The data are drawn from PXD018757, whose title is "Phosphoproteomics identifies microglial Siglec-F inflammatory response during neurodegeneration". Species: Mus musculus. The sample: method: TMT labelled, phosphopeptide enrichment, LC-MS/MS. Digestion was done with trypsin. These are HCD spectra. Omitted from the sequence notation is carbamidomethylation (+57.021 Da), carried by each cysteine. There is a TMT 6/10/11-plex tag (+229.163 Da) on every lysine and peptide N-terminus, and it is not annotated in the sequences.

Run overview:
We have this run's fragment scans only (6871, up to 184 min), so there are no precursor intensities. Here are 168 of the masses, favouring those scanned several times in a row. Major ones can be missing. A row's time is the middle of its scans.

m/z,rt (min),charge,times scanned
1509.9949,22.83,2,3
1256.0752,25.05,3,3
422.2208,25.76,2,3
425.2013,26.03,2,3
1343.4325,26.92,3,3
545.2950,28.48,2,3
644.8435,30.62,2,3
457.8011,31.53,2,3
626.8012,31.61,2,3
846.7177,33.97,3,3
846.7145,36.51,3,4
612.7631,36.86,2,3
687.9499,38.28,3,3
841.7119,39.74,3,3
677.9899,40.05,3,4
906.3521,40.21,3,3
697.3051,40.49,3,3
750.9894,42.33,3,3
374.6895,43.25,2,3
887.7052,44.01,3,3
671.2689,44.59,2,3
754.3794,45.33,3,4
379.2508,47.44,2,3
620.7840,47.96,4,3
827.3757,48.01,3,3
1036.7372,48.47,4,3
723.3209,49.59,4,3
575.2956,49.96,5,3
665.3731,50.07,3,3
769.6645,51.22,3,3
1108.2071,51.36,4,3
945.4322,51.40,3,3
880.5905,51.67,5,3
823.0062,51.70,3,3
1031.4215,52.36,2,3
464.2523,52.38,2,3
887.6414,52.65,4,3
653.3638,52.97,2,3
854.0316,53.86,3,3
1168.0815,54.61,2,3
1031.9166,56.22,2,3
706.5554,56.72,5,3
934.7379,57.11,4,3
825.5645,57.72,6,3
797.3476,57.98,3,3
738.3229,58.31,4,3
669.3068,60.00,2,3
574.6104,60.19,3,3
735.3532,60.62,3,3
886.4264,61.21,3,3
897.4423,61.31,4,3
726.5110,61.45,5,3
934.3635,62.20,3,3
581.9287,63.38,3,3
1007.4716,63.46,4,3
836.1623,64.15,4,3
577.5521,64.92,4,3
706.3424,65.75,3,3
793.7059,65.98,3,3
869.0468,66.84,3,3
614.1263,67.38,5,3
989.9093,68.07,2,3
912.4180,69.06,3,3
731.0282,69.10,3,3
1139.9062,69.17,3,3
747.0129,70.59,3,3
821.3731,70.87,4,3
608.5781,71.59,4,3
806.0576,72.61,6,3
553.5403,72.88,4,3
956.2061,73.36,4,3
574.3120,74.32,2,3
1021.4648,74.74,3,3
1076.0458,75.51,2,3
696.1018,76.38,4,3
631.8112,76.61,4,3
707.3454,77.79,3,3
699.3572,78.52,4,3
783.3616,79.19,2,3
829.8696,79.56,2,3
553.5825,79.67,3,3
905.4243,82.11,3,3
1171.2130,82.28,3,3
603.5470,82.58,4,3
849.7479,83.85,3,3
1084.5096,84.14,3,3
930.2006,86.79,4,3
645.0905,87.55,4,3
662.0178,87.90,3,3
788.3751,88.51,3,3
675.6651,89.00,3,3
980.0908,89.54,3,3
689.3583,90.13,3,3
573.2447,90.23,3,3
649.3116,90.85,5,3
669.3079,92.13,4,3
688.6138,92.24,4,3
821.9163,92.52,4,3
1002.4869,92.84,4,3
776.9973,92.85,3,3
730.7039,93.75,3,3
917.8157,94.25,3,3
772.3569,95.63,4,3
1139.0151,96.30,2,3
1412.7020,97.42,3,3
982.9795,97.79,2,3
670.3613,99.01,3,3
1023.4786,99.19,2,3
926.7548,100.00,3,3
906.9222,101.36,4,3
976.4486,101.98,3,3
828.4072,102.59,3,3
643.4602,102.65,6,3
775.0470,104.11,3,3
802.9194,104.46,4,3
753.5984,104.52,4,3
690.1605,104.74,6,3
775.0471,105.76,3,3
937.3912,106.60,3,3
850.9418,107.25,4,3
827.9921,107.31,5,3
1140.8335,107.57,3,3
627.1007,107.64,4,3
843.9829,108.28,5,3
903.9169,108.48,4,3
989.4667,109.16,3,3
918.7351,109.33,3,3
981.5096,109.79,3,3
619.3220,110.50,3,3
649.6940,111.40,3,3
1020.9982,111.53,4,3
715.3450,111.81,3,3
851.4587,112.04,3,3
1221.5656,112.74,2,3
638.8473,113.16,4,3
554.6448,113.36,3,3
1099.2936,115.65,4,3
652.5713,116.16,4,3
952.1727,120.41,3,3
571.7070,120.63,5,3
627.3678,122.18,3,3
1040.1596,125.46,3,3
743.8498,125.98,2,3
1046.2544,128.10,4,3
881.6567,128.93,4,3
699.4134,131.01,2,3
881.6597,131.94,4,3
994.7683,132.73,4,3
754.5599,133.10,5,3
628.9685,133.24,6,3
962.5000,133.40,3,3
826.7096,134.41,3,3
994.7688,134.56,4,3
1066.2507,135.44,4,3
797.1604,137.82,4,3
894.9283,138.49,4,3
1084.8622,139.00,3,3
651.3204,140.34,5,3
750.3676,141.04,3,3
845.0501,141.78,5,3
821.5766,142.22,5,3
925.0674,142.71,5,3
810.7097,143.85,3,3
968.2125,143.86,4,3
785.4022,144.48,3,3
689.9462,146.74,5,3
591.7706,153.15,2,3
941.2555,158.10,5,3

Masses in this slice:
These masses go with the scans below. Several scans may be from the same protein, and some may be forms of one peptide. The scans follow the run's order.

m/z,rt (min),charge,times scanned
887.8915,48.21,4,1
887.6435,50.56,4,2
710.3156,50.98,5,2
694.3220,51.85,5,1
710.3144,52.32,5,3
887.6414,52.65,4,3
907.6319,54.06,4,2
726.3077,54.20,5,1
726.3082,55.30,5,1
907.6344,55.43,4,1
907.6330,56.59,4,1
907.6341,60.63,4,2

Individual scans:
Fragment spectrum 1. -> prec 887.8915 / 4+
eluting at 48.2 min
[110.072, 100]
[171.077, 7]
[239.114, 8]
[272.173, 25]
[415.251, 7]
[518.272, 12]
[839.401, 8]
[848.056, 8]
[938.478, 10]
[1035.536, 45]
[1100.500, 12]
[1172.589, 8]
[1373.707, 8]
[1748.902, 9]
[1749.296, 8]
Plausible peptides:
1) ANS[+79.9663]NLT[+79.9663]LTDTEHENTETDHPSSLQNHPR at M+1 (prob. 0.10)
2) ANS[+79.9663]NLTLTDT[+79.9663]EHENTETDHPSSLQNHPR at M+1 (prob. 0.10)
3) ANS[+79.9663]NLTLTDTEHENTET[+79.9663]DHPSSLQNHPR at M+1 (prob. 0.10)
4) ANS[+79.9663]NLTLTDTEHENT[+79.9663]ETDHPSSLQNHPR at M+1 (prob. 0.10)
Annotated peaks for the leading candidate:
110.072,immonium H
272.173,y2
415.251,b2
518.272,y9++
938.478,y8
1035.536,y9
1172.589,y10

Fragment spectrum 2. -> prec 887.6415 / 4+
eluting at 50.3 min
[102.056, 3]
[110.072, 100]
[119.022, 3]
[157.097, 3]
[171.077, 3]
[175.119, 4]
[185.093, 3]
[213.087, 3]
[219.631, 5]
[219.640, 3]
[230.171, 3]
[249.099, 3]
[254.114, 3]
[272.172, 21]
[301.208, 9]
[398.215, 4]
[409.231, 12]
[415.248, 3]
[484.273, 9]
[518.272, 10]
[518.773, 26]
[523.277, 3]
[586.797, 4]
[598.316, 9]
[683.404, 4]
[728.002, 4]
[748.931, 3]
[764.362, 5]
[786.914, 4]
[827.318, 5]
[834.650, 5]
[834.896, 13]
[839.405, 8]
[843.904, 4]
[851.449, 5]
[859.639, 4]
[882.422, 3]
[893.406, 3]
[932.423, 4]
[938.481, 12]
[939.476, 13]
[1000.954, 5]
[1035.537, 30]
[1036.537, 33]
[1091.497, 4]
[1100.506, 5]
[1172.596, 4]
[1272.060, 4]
Plausible peptides:
1) ANS[+79.9663]NLTLTDTEHENT[+79.9663]ETDHPSSLQNHPR (prob. 0.20)
2) ANS[+79.9663]NLTLTDT[+79.9663]EHENTETDHPSSLQNHPR (prob. 0.20)
3) ANS[+79.9663]NLTLTDTEHENTET[+79.9663]DHPSSLQNHPR (prob. 0.15)
4) ANS[+79.9663]NLT[+79.9663]LTDTEHENTETDHPSSLQNHPR (prob. 0.15)
Annotated peaks for the leading candidate:
102.056,immonium E
110.072,immonium H
157.097,internal-PS-CO
175.119,y1
185.093,internal-PS
230.171,whole tag
272.172,y2
301.208,b1
409.231,y3
415.248,b2
484.273,b3-H3PO4
518.272,y9++
523.277,y4
586.797,y10++
598.316,b4-H3PO4
851.449,y7
893.406,b6-NH3
938.481,y8
1035.537,y9
1036.537,y9 isotope
1172.596,y10

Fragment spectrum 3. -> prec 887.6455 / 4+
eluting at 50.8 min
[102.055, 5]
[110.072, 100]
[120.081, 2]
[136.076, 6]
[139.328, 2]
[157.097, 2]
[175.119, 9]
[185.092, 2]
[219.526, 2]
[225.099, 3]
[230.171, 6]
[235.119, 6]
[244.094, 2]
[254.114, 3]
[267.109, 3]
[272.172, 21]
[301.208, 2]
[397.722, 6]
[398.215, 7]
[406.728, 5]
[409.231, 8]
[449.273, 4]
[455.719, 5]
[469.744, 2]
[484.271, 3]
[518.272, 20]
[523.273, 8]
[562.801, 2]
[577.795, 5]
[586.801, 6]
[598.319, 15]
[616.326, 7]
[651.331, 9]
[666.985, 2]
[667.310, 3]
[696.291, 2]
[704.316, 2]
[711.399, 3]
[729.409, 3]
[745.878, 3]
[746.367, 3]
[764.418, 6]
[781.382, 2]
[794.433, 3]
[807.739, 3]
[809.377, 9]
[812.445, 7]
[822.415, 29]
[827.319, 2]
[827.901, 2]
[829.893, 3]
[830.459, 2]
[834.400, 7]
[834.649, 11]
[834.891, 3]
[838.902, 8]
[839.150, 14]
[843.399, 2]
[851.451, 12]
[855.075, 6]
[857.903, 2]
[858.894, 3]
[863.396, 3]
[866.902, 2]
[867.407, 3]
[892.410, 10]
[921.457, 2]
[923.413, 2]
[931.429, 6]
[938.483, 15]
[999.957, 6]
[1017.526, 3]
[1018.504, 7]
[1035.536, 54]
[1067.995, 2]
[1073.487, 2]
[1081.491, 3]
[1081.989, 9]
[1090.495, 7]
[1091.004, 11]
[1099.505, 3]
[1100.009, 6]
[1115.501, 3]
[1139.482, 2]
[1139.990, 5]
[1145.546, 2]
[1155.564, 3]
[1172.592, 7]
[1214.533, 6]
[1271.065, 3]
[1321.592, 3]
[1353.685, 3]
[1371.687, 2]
Plausible peptides:
1) ANS[+79.9663]NLTLT[+79.9663]DTEHENTETDHPSSLQNHPR (prob. 0.50)
2) ANS[+79.9663]NLTLTDT[+79.9663]EHENTETDHPSSLQNHPR (prob. 0.40)
Annotated peaks for the leading candidate:
102.055,immonium E
110.072,immonium H
157.097,internal-PS-CO
175.119,y1
185.092,internal-PS
230.171,whole tag
235.119,internal-HP
244.094,internal-EN
267.109,internal-EH
272.172,y2
301.208,b1
409.231,y3
469.744,y8++
484.271,b3-H3PO4
518.272,y9++
523.273,y4
577.795,y10-H2O++
586.801,y10++
598.319,b4-H3PO4
651.331,y5
696.291,b4
711.399,b5-H3PO4
764.418,y6
781.382,a5
809.377,b5
812.445,b6-H3PO4
851.451,y7
857.903,y15-H2O++
866.902,y15++
867.407,y15++ isotope
892.410,b6-H2O
921.457,y8-NH3
931.429,y16++
938.483,y8
999.957,y17++
1017.526,y9-H2O
1018.504,y9-NH3
1035.536,y9
1139.482,b18-H3PO4++
1139.990,b18-H3PO4++ isotope
1155.564,y10-NH3
1172.592,y10

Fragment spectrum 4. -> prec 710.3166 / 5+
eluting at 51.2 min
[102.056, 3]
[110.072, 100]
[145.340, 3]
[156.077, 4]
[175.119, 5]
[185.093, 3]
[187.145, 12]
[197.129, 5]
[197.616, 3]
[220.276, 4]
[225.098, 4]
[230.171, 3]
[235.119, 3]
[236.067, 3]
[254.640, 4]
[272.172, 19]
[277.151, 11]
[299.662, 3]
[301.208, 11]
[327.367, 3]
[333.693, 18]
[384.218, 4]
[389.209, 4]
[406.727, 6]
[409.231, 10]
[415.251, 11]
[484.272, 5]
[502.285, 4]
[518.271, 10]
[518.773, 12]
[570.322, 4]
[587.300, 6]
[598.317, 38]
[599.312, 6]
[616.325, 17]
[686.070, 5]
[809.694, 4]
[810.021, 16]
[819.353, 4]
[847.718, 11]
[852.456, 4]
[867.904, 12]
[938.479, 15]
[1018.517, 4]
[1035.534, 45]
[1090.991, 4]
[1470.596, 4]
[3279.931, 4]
Plausible peptides:
1) ANSNLT[+79.9663]LTDTEHENTET[+79.9663]DHPSSLQNHPR (prob. 0.25)
2) ANSNLT[+79.9663]LTDT[+79.9663]EHENTETDHPSSLQNHPR (prob. 0.15)
3) ANSNLT[+79.9663]LTDTEHENT[+79.9663]ETDHPSSLQNHPR (prob. 0.15)
4) ANSNLT[+79.9663]LT[+79.9663]DTEHENTETDHPSSLQNHPR (prob. 0.10)
Annotated peaks for the leading candidate:
102.056,immonium E
110.072,immonium H
175.119,y1
185.093,internal-PS
230.171,whole tag
235.119,internal-HP
272.172,y2
301.208,b1
409.231,y3
415.251,b2
484.272,b3-H2O
502.285,b3
518.271,y9++
518.773,y9++ isotope
598.317,b4-H2O
616.325,b4
938.479,y8
1018.517,y9-NH3
1035.534,y9

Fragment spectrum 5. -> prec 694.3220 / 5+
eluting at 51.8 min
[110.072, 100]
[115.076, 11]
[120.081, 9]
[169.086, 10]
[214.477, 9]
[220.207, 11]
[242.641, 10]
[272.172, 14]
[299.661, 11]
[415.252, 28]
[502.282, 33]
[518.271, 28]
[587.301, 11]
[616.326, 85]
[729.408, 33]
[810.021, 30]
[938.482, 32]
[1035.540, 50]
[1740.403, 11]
Plausible peptides:
1) ANSNLT[+79.9663]LTDTEHENTETDHPSSLQNHPR (prob. 0.30)
2) ANSNLTLTDTEHENTET[+79.9663]DHPSSLQNHPR (prob. 0.15)
3) ANSNLTLTDT[+79.9663]EHENTETDHPSSLQNHPR (prob. 0.15)
4) ANSNLTLTDTEHENT[+79.9663]ETDHPSSLQNHPR (prob. 0.15)
Annotated peaks for the leading candidate:
110.072,immonium H
272.172,y2
415.252,b2
502.282,b3
518.271,y9++
616.326,b4
729.408,b5
938.482,y8
1035.540,y9

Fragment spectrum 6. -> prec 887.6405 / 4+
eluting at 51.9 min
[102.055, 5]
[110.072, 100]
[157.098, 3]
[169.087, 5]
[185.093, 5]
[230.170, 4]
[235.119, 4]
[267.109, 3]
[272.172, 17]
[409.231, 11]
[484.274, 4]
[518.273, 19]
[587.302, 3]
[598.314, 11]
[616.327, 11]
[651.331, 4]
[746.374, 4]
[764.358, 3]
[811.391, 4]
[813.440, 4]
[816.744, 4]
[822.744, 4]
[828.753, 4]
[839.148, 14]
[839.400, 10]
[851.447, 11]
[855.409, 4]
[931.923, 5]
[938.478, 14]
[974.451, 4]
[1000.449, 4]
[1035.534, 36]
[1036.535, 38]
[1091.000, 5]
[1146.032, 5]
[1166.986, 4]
Plausible peptides:
1) ANSNLT[+79.9663]LTDTEHENTET[+79.9663]DHPSSLQNHPR (prob. 0.10)
2) ANS[+79.9663]NLTLTDTEHENTET[+79.9663]DHPSSLQNHPR (prob. 0.10)
3) ANSNLT[+79.9663]LTDT[+79.9663]EHENTETDHPSSLQNHPR (prob. 0.10)
4) ANSNLT[+79.9663]LTDTEHENT[+79.9663]ETDHPSSLQNHPR (prob. 0.05)
Annotated peaks for the leading candidate:
102.055,immonium E
110.072,immonium H
157.098,internal-PS-CO
185.093,internal-PS
230.170,whole tag
235.119,internal-HP
267.109,internal-EH
272.172,y2
409.231,y3
484.274,b3-H2O
518.273,y9++
598.314,b4-H2O
616.327,b4
651.331,y5
851.447,y7
938.478,y8
1035.534,y9
1036.535,y9 isotope

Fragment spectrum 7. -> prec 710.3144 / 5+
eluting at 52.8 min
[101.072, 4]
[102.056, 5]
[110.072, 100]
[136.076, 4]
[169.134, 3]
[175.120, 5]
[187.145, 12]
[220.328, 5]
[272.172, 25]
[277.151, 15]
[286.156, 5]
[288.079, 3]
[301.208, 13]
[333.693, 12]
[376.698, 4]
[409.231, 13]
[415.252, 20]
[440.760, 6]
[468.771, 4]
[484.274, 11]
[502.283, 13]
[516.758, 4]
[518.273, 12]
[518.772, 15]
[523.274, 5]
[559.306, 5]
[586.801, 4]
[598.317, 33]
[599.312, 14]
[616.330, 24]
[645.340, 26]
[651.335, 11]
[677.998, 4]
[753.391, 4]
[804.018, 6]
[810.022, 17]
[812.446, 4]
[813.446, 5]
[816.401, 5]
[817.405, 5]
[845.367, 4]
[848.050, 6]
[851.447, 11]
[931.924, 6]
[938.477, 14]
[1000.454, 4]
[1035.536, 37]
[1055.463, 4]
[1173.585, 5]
Plausible peptides:
1) ANSNLT[+79.9663]LTDTEHENTET[+79.9663]DHPSSLQNHPR (prob. 0.25)
2) ANSNLT[+79.9663]LTDTEHENT[+79.9663]ETDHPSSLQNHPR (prob. 0.20)
3) ANSNLT[+79.9663]LT[+79.9663]DTEHENTETDHPSSLQNHPR (prob. 0.15)
4) ANSNLT[+79.9663]LTDT[+79.9663]EHENTETDHPSSLQNHPR (prob. 0.15)
Annotated peaks for the leading candidate:
101.072,immonium Q
102.056,immonium E
110.072,immonium H
175.120,y1
272.172,y2
301.208,b1
409.231,y3
415.252,b2
484.274,b3-H2O
502.283,b3
518.273,y9++
518.772,y9++ isotope
523.274,y4
586.801,y10++
598.317,b4-H2O
616.330,b4
651.335,y5
812.446,b6-H3PO4
851.447,y7
938.477,y8
1035.536,y9
1055.463,y18-H3PO4++

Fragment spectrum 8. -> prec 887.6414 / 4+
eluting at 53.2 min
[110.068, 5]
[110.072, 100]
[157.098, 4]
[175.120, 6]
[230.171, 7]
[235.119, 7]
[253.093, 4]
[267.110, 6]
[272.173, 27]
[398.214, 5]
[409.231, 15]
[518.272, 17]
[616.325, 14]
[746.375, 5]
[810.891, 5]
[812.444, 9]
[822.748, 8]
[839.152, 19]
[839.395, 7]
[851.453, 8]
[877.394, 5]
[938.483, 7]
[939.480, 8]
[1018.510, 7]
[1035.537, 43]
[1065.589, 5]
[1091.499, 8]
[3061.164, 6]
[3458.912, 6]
Plausible peptides:
1) ANSNLT[+79.9663]LTDTEHENTET[+79.9663]DHPSSLQNHPR (prob. 0.15)
2) ANSNLT[+79.9663]LT[+79.9663]DTEHENTETDHPSSLQNHPR (prob. 0.15)
3) ANSNLT[+79.9663]LTDT[+79.9663]EHENTETDHPSSLQNHPR (prob. 0.10)
4) ANSNLT[+79.9663]LTDTEHENT[+79.9663]ETDHPSSLQNHPR (prob. 0.10)
Annotated peaks for the leading candidate:
110.072,immonium H
175.120,y1
230.171,whole tag
235.119,internal-HP
253.093,internal-DH
267.110,internal-EH
272.173,y2
409.231,y3
518.272,y9++
616.325,b4
812.444,b6-H3PO4
851.453,y7
938.483,y8
939.480,y8 isotope
1018.510,y9-NH3
1035.537,y9

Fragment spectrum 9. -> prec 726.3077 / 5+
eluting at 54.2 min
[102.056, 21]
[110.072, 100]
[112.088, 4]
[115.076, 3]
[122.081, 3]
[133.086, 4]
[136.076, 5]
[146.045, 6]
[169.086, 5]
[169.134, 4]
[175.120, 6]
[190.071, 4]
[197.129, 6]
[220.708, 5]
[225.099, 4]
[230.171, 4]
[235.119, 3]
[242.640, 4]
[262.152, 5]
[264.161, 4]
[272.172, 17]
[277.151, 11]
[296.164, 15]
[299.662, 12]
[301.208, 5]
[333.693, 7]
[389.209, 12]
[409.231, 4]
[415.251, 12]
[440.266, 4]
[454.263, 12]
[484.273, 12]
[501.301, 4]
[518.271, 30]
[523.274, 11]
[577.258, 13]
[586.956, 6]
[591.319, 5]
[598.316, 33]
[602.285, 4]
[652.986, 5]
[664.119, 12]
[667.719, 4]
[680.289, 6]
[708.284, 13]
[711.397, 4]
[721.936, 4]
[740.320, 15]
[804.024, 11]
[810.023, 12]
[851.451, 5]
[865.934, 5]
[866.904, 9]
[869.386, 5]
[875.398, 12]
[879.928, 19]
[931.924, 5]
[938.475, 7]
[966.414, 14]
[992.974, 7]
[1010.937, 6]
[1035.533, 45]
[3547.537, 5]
Plausible peptides:
1) ANS[+79.9663]NLT[+79.9663]LTDT[+79.9663]EHENTETDHPSSLQNHPR (prob. 0.30)
2) ANS[+79.9663]NLT[+79.9663]LT[+79.9663]DTEHENTETDHPSSLQNHPR (prob. 0.30)
3) ANS[+79.9663]NLTLT[+79.9663]DT[+79.9663]EHENTETDHPSSLQNHPR (prob. 0.20)
Annotated peaks for the leading candidate:
102.056,immonium E
110.072,immonium H
112.088,immonium R-NH3
175.120,y1
230.171,whole tag
235.119,internal-HP
272.172,y2
301.208,b1
409.231,y3
415.251,b2
484.273,b3-H3PO4
518.271,y9++
523.274,y4
598.316,b4-H3PO4
711.397,b5-H3PO4
851.451,y7
866.904,y15++
938.475,y8
1035.533,y9

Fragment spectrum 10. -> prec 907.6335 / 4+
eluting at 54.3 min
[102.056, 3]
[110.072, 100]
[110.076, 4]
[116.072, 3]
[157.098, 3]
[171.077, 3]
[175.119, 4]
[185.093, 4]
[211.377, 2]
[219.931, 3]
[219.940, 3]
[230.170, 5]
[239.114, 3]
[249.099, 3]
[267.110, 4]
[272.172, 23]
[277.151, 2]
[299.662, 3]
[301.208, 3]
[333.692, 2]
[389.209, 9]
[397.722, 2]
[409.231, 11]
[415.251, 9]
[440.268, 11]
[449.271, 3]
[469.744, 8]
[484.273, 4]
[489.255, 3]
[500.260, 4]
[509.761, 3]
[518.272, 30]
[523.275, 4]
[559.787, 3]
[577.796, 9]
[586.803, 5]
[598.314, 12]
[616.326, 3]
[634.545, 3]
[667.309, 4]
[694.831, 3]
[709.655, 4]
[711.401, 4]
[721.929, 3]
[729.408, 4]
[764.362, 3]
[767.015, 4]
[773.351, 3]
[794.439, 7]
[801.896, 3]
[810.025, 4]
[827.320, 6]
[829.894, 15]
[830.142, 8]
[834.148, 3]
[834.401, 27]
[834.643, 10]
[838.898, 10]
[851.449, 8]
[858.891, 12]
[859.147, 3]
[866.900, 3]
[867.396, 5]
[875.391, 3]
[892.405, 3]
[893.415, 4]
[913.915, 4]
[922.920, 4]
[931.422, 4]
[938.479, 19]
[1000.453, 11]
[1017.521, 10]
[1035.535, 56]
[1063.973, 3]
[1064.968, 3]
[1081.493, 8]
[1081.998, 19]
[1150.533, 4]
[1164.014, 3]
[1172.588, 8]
Plausible peptides:
1) ANS[+79.9663]NLT[+79.9663]LTDT[+79.9663]EHENTETDHPSSLQNHPR (prob. 0.35)
2) ANS[+79.9663]NLT[+79.9663]LT[+79.9663]DTEHENTETDHPSSLQNHPR (prob. 0.35)
3) ANS[+79.9663]NLTLT[+79.9663]DT[+79.9663]EHENTETDHPSSLQNHPR (prob. 0.15)
4) ANSNLT[+79.9663]LT[+79.9663]DT[+79.9663]EHENTETDHPSSLQNHPR (prob. 0.05)
Annotated peaks for the leading candidate:
102.056,immonium E
110.072,immonium H
157.098,internal-PS-CO
175.119,y1
185.093,internal-PS
230.170,whole tag
239.114,internal-EH-CO
249.099,internal-EH-H2O
267.110,internal-EH
272.172,y2
301.208,b1
409.231,y3
415.251,b2
469.744,y8++
484.273,b3-H3PO4
509.761,y9-NH3++
518.272,y9++
523.275,y4
577.796,y10-H2O++
586.803,y10++
598.314,b4-H3PO4
694.831,y12++
711.401,b5-H3PO4
851.449,y7
866.900,y15++
867.396,y15++ isotope
922.920,y16-NH3++
931.422,y16++
938.479,y8
1017.521,y9-H2O
1035.535,y9
1172.588,y10

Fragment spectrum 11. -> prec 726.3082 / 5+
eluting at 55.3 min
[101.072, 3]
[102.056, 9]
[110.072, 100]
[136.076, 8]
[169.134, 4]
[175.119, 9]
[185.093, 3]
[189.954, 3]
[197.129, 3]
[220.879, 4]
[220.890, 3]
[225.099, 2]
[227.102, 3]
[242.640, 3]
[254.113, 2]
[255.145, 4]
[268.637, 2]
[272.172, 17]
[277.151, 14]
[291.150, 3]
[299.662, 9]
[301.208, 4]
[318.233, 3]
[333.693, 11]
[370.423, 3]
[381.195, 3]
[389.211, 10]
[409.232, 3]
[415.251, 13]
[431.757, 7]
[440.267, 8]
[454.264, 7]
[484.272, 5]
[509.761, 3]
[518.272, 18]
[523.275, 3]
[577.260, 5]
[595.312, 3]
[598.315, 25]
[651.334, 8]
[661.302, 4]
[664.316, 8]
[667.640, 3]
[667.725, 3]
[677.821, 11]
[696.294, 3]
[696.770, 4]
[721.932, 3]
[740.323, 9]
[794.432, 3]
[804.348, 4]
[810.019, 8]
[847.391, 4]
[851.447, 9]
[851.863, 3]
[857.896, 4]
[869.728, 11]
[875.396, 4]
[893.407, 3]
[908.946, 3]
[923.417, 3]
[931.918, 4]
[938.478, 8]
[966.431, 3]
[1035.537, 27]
Plausible peptides:
1) ANS[+79.9663]NLT[+79.9663]LTDTEHENTET[+79.9663]DHPSSLQNHPR (prob. 0.20)
2) ANS[+79.9663]NLT[+79.9663]LTDTEHENT[+79.9663]ETDHPSSLQNHPR (prob. 0.15)
3) ANS[+79.9663]NLTLTDT[+79.9663]EHENTET[+79.9663]DHPSSLQNHPR (prob. 0.10)
4) ANS[+79.9663]NLTLT[+79.9663]DTEHENTET[+79.9663]DHPSSLQNHPR (prob. 0.10)
Annotated peaks for the leading candidate:
101.072,immonium Q
102.056,immonium E
110.072,immonium H
175.119,y1
185.093,internal-PS
255.145,y2-NH3
272.172,y2
301.208,b1
409.232,y3
415.251,b2
484.272,b3-H3PO4
509.761,y9-NH3++
518.272,y9++
523.275,y4
598.315,b4-H3PO4
651.334,y5
696.294,b4
851.447,y7
857.896,y15-H3PO4++
938.478,y8
1035.537,y9

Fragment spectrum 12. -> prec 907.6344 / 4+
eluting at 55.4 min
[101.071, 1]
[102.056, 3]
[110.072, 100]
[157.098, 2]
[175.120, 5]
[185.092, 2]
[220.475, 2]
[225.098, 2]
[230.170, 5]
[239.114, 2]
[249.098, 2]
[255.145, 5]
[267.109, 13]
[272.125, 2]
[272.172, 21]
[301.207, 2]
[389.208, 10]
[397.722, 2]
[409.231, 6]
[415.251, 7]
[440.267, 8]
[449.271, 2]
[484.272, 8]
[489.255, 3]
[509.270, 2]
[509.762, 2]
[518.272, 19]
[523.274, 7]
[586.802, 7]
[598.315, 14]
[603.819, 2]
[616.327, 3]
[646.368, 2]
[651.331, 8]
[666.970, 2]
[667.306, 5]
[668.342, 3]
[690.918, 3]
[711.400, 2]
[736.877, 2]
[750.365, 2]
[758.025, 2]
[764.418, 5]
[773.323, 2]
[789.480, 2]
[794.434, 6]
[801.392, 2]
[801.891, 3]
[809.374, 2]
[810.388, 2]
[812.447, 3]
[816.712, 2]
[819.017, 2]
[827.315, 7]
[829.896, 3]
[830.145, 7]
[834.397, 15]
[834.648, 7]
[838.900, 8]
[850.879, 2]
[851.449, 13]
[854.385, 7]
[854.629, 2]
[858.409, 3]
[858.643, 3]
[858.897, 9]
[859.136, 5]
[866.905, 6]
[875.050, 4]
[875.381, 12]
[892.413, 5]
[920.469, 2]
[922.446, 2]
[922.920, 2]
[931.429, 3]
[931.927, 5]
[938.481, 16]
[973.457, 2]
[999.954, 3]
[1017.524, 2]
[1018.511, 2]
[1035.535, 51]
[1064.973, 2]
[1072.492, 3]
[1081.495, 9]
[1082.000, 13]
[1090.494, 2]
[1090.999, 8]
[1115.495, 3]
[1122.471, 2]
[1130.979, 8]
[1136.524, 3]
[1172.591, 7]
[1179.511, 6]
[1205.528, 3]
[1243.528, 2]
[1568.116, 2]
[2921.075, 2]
Plausible peptides:
1) ANS[+79.9663]NLTLT[+79.9663]DT[+79.9663]EHENTETDHPSSLQNHPR (prob. 0.65)
2) ANS[+79.9663]NLT[+79.9663]LT[+79.9663]DTEHENTETDHPSSLQNHPR (prob. 0.20)
3) ANS[+79.9663]NLT[+79.9663]LTDT[+79.9663]EHENTETDHPSSLQNHPR (prob. 0.15)
Annotated peaks for the leading candidate:
101.071,immonium Q
102.056,immonium E
110.072,immonium H
157.098,internal-PS-CO
175.120,y1
185.092,internal-PS
230.170,whole tag
239.114,internal-EH-CO
249.098,internal-EH-H2O
255.145,y2-NH3
267.109,internal-EH
272.125,internal-PSS
272.172,y2
301.207,b1
409.231,y3
415.251,b2
484.272,b3-H3PO4
509.270,y9-H2O++
509.762,y9-NH3++
518.272,y9++
523.274,y4
586.802,y10++
598.315,b4-H3PO4
651.331,y5
666.970,y17+++
667.306,y17+++ isotope
711.400,b5-H3PO4
764.418,y6
809.374,b5
812.447,b6-H3PO4
851.449,y7
866.905,y15++
892.413,b6-H2O
920.469,y8-H2O
922.920,y16-NH3++
931.429,y16++
931.927,y16++ isotope
938.481,y8
999.954,y17++
1017.524,y9-H2O
1018.511,y9-NH3
1035.535,y9
1172.591,y10

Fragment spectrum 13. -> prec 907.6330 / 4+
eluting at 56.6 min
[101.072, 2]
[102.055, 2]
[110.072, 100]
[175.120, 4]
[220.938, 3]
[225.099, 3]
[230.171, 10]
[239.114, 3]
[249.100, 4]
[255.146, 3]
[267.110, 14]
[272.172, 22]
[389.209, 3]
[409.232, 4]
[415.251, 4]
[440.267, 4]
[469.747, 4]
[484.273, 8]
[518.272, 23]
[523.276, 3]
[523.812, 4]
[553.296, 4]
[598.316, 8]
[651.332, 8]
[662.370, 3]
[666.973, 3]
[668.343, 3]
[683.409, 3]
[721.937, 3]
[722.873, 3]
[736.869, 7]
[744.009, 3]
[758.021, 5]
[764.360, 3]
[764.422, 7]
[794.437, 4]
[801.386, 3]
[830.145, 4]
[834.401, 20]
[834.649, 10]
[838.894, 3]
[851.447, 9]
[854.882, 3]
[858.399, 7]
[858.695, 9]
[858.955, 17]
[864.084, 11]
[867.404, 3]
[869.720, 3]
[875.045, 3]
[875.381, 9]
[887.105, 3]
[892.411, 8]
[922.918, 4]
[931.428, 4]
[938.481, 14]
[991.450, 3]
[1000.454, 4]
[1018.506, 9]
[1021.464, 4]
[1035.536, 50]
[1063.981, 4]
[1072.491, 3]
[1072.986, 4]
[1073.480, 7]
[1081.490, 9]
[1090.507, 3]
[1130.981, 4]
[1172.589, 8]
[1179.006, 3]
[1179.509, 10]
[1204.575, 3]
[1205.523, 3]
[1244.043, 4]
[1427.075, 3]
Plausible peptides:
1) ANS[+79.9663]NLT[+79.9663]LT[+79.9663]DTEHENTETDHPSSLQNHPR (prob. 0.40)
2) ANS[+79.9663]NLT[+79.9663]LTDT[+79.9663]EHENTETDHPSSLQNHPR (prob. 0.40)
3) ANS[+79.9663]NLTLT[+79.9663]DT[+79.9663]EHENTETDHPSSLQNHPR (prob. 0.05)
Annotated peaks for the leading candidate:
101.072,immonium Q
102.055,immonium E
110.072,immonium H
175.120,y1
230.171,whole tag
239.114,internal-EH-CO
249.100,internal-EH-H2O
255.146,y2-NH3
267.110,internal-EH
272.172,y2
409.232,y3
415.251,b2
469.747,y8++
484.273,b3-H3PO4
518.272,y9++
523.276,y4
598.316,b4-H3PO4
651.332,y5
666.973,y17+++
764.422,y6
851.447,y7
858.399,y15-NH3++
892.411,b6-H3PO4
922.918,y16-NH3++
931.428,y16++
938.481,y8
991.450,y17-NH3++
1018.506,y9-NH3
1035.536,y9
1172.589,y10

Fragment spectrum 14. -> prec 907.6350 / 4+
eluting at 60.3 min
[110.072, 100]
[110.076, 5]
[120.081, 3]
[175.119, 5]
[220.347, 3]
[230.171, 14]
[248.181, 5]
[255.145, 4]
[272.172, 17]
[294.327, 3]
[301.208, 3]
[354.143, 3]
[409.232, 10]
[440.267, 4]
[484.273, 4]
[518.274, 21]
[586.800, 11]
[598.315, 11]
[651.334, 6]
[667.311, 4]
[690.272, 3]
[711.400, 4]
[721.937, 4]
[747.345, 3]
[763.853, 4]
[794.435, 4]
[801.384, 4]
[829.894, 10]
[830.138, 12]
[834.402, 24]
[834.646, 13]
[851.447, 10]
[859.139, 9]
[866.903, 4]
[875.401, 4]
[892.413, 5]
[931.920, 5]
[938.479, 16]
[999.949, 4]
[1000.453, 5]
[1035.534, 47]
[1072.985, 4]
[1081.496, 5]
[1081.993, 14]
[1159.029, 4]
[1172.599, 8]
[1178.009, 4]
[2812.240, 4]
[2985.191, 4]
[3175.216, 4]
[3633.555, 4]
Plausible peptides:
1) ANS[+79.9663]NLT[+79.9663]LT[+79.9663]DTEHENTETDHPSSLQNHPR (prob. 0.50)
2) ANS[+79.9663]NLT[+79.9663]LTDT[+79.9663]EHENTETDHPSSLQNHPR (prob. 0.40)
3) ANS[+79.9663]NLTLT[+79.9663]DT[+79.9663]EHENTETDHPSSLQNHPR (prob. 0.05)
Annotated peaks for the leading candidate:
110.072,immonium H
175.119,y1
230.171,whole tag
255.145,y2-NH3
272.172,y2
301.208,b1
354.143,internal-TDH
409.232,y3
484.273,b3-H3PO4
518.274,y9++
586.800,y10++
598.315,b4-H3PO4
651.334,y5
711.400,b5-H3PO4
851.447,y7
866.903,y15++
892.413,b6-H3PO4
938.479,y8
999.949,y17++
1000.453,y17++ isotope
1035.534,y9
1172.599,y10

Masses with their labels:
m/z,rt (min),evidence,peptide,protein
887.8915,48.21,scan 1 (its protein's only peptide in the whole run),ANS[+79.9663]NLT[+79.9663]LTDTEHENTETDHPSSLQNHPR at M+1 (only a guess),"Tenm4, if the peptide is right (rests on one peptide)"
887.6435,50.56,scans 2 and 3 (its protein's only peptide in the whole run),ANS[+79.9663]NLTLT[+79.9663]DTEHENTETDHPSSLQNHPR (site uncertain),Tenm4 (rests on one peptide)
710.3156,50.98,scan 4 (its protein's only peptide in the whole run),ANSNLT[+79.9663]LTDTEHENTET[+79.9663]DHPSSLQNHPR (only a guess),"Tenm4, if the peptide is right (rests on one peptide)"
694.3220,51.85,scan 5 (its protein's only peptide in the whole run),ANSNLT[+79.9663]LTDTEHENTETDHPSSLQNHPR (only a guess),"Tenm4, if the peptide is right (rests on one peptide)"
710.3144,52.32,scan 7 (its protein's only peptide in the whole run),ANSNLT[+79.9663]LTDTEHENTET[+79.9663]DHPSSLQNHPR (only a guess),"Tenm4, if the peptide is right (rests on one peptide)"
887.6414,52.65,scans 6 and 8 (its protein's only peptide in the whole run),ANSNLT[+79.9663]LTDTEHENTET[+79.9663]DHPSSLQNHPR (only a guess),"Tenm4, if the peptide is right (rests on one peptide)"
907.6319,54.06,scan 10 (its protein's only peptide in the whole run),ANS[+79.9663]NLT[+79.9663]LTDT[+79.9663]EHENTETDHPSSLQNHPR (site uncertain),Tenm4 (rests on one peptide)
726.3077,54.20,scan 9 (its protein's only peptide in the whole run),ANS[+79.9663]NLT[+79.9663]LTDT[+79.9663]EHENTETDHPSSLQNHPR (only a guess),"Tenm4, if the peptide is right (rests on one peptide)"
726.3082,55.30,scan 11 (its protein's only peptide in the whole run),ANS[+79.9663]NLT[+79.9663]LTDTEHENTET[+79.9663]DHPSSLQNHPR (only a guess),"Tenm4, if the peptide is right (rests on one peptide)"
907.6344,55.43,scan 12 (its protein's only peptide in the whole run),ANS[+79.9663]NLTLT[+79.9663]DT[+79.9663]EHENTETDHPSSLQNHPR (site uncertain),Tenm4 (rests on one peptide)
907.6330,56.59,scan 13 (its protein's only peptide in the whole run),ANS[+79.9663]NLT[+79.9663]LT[+79.9663]DTEHENTETDHPSSLQNHPR (site uncertain),Tenm4 (rests on one peptide)
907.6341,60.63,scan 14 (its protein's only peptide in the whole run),ANS[+79.9663]NLT[+79.9663]LT[+79.9663]DTEHENTETDHPSSLQNHPR (site uncertain),Tenm4 (rests on one peptide)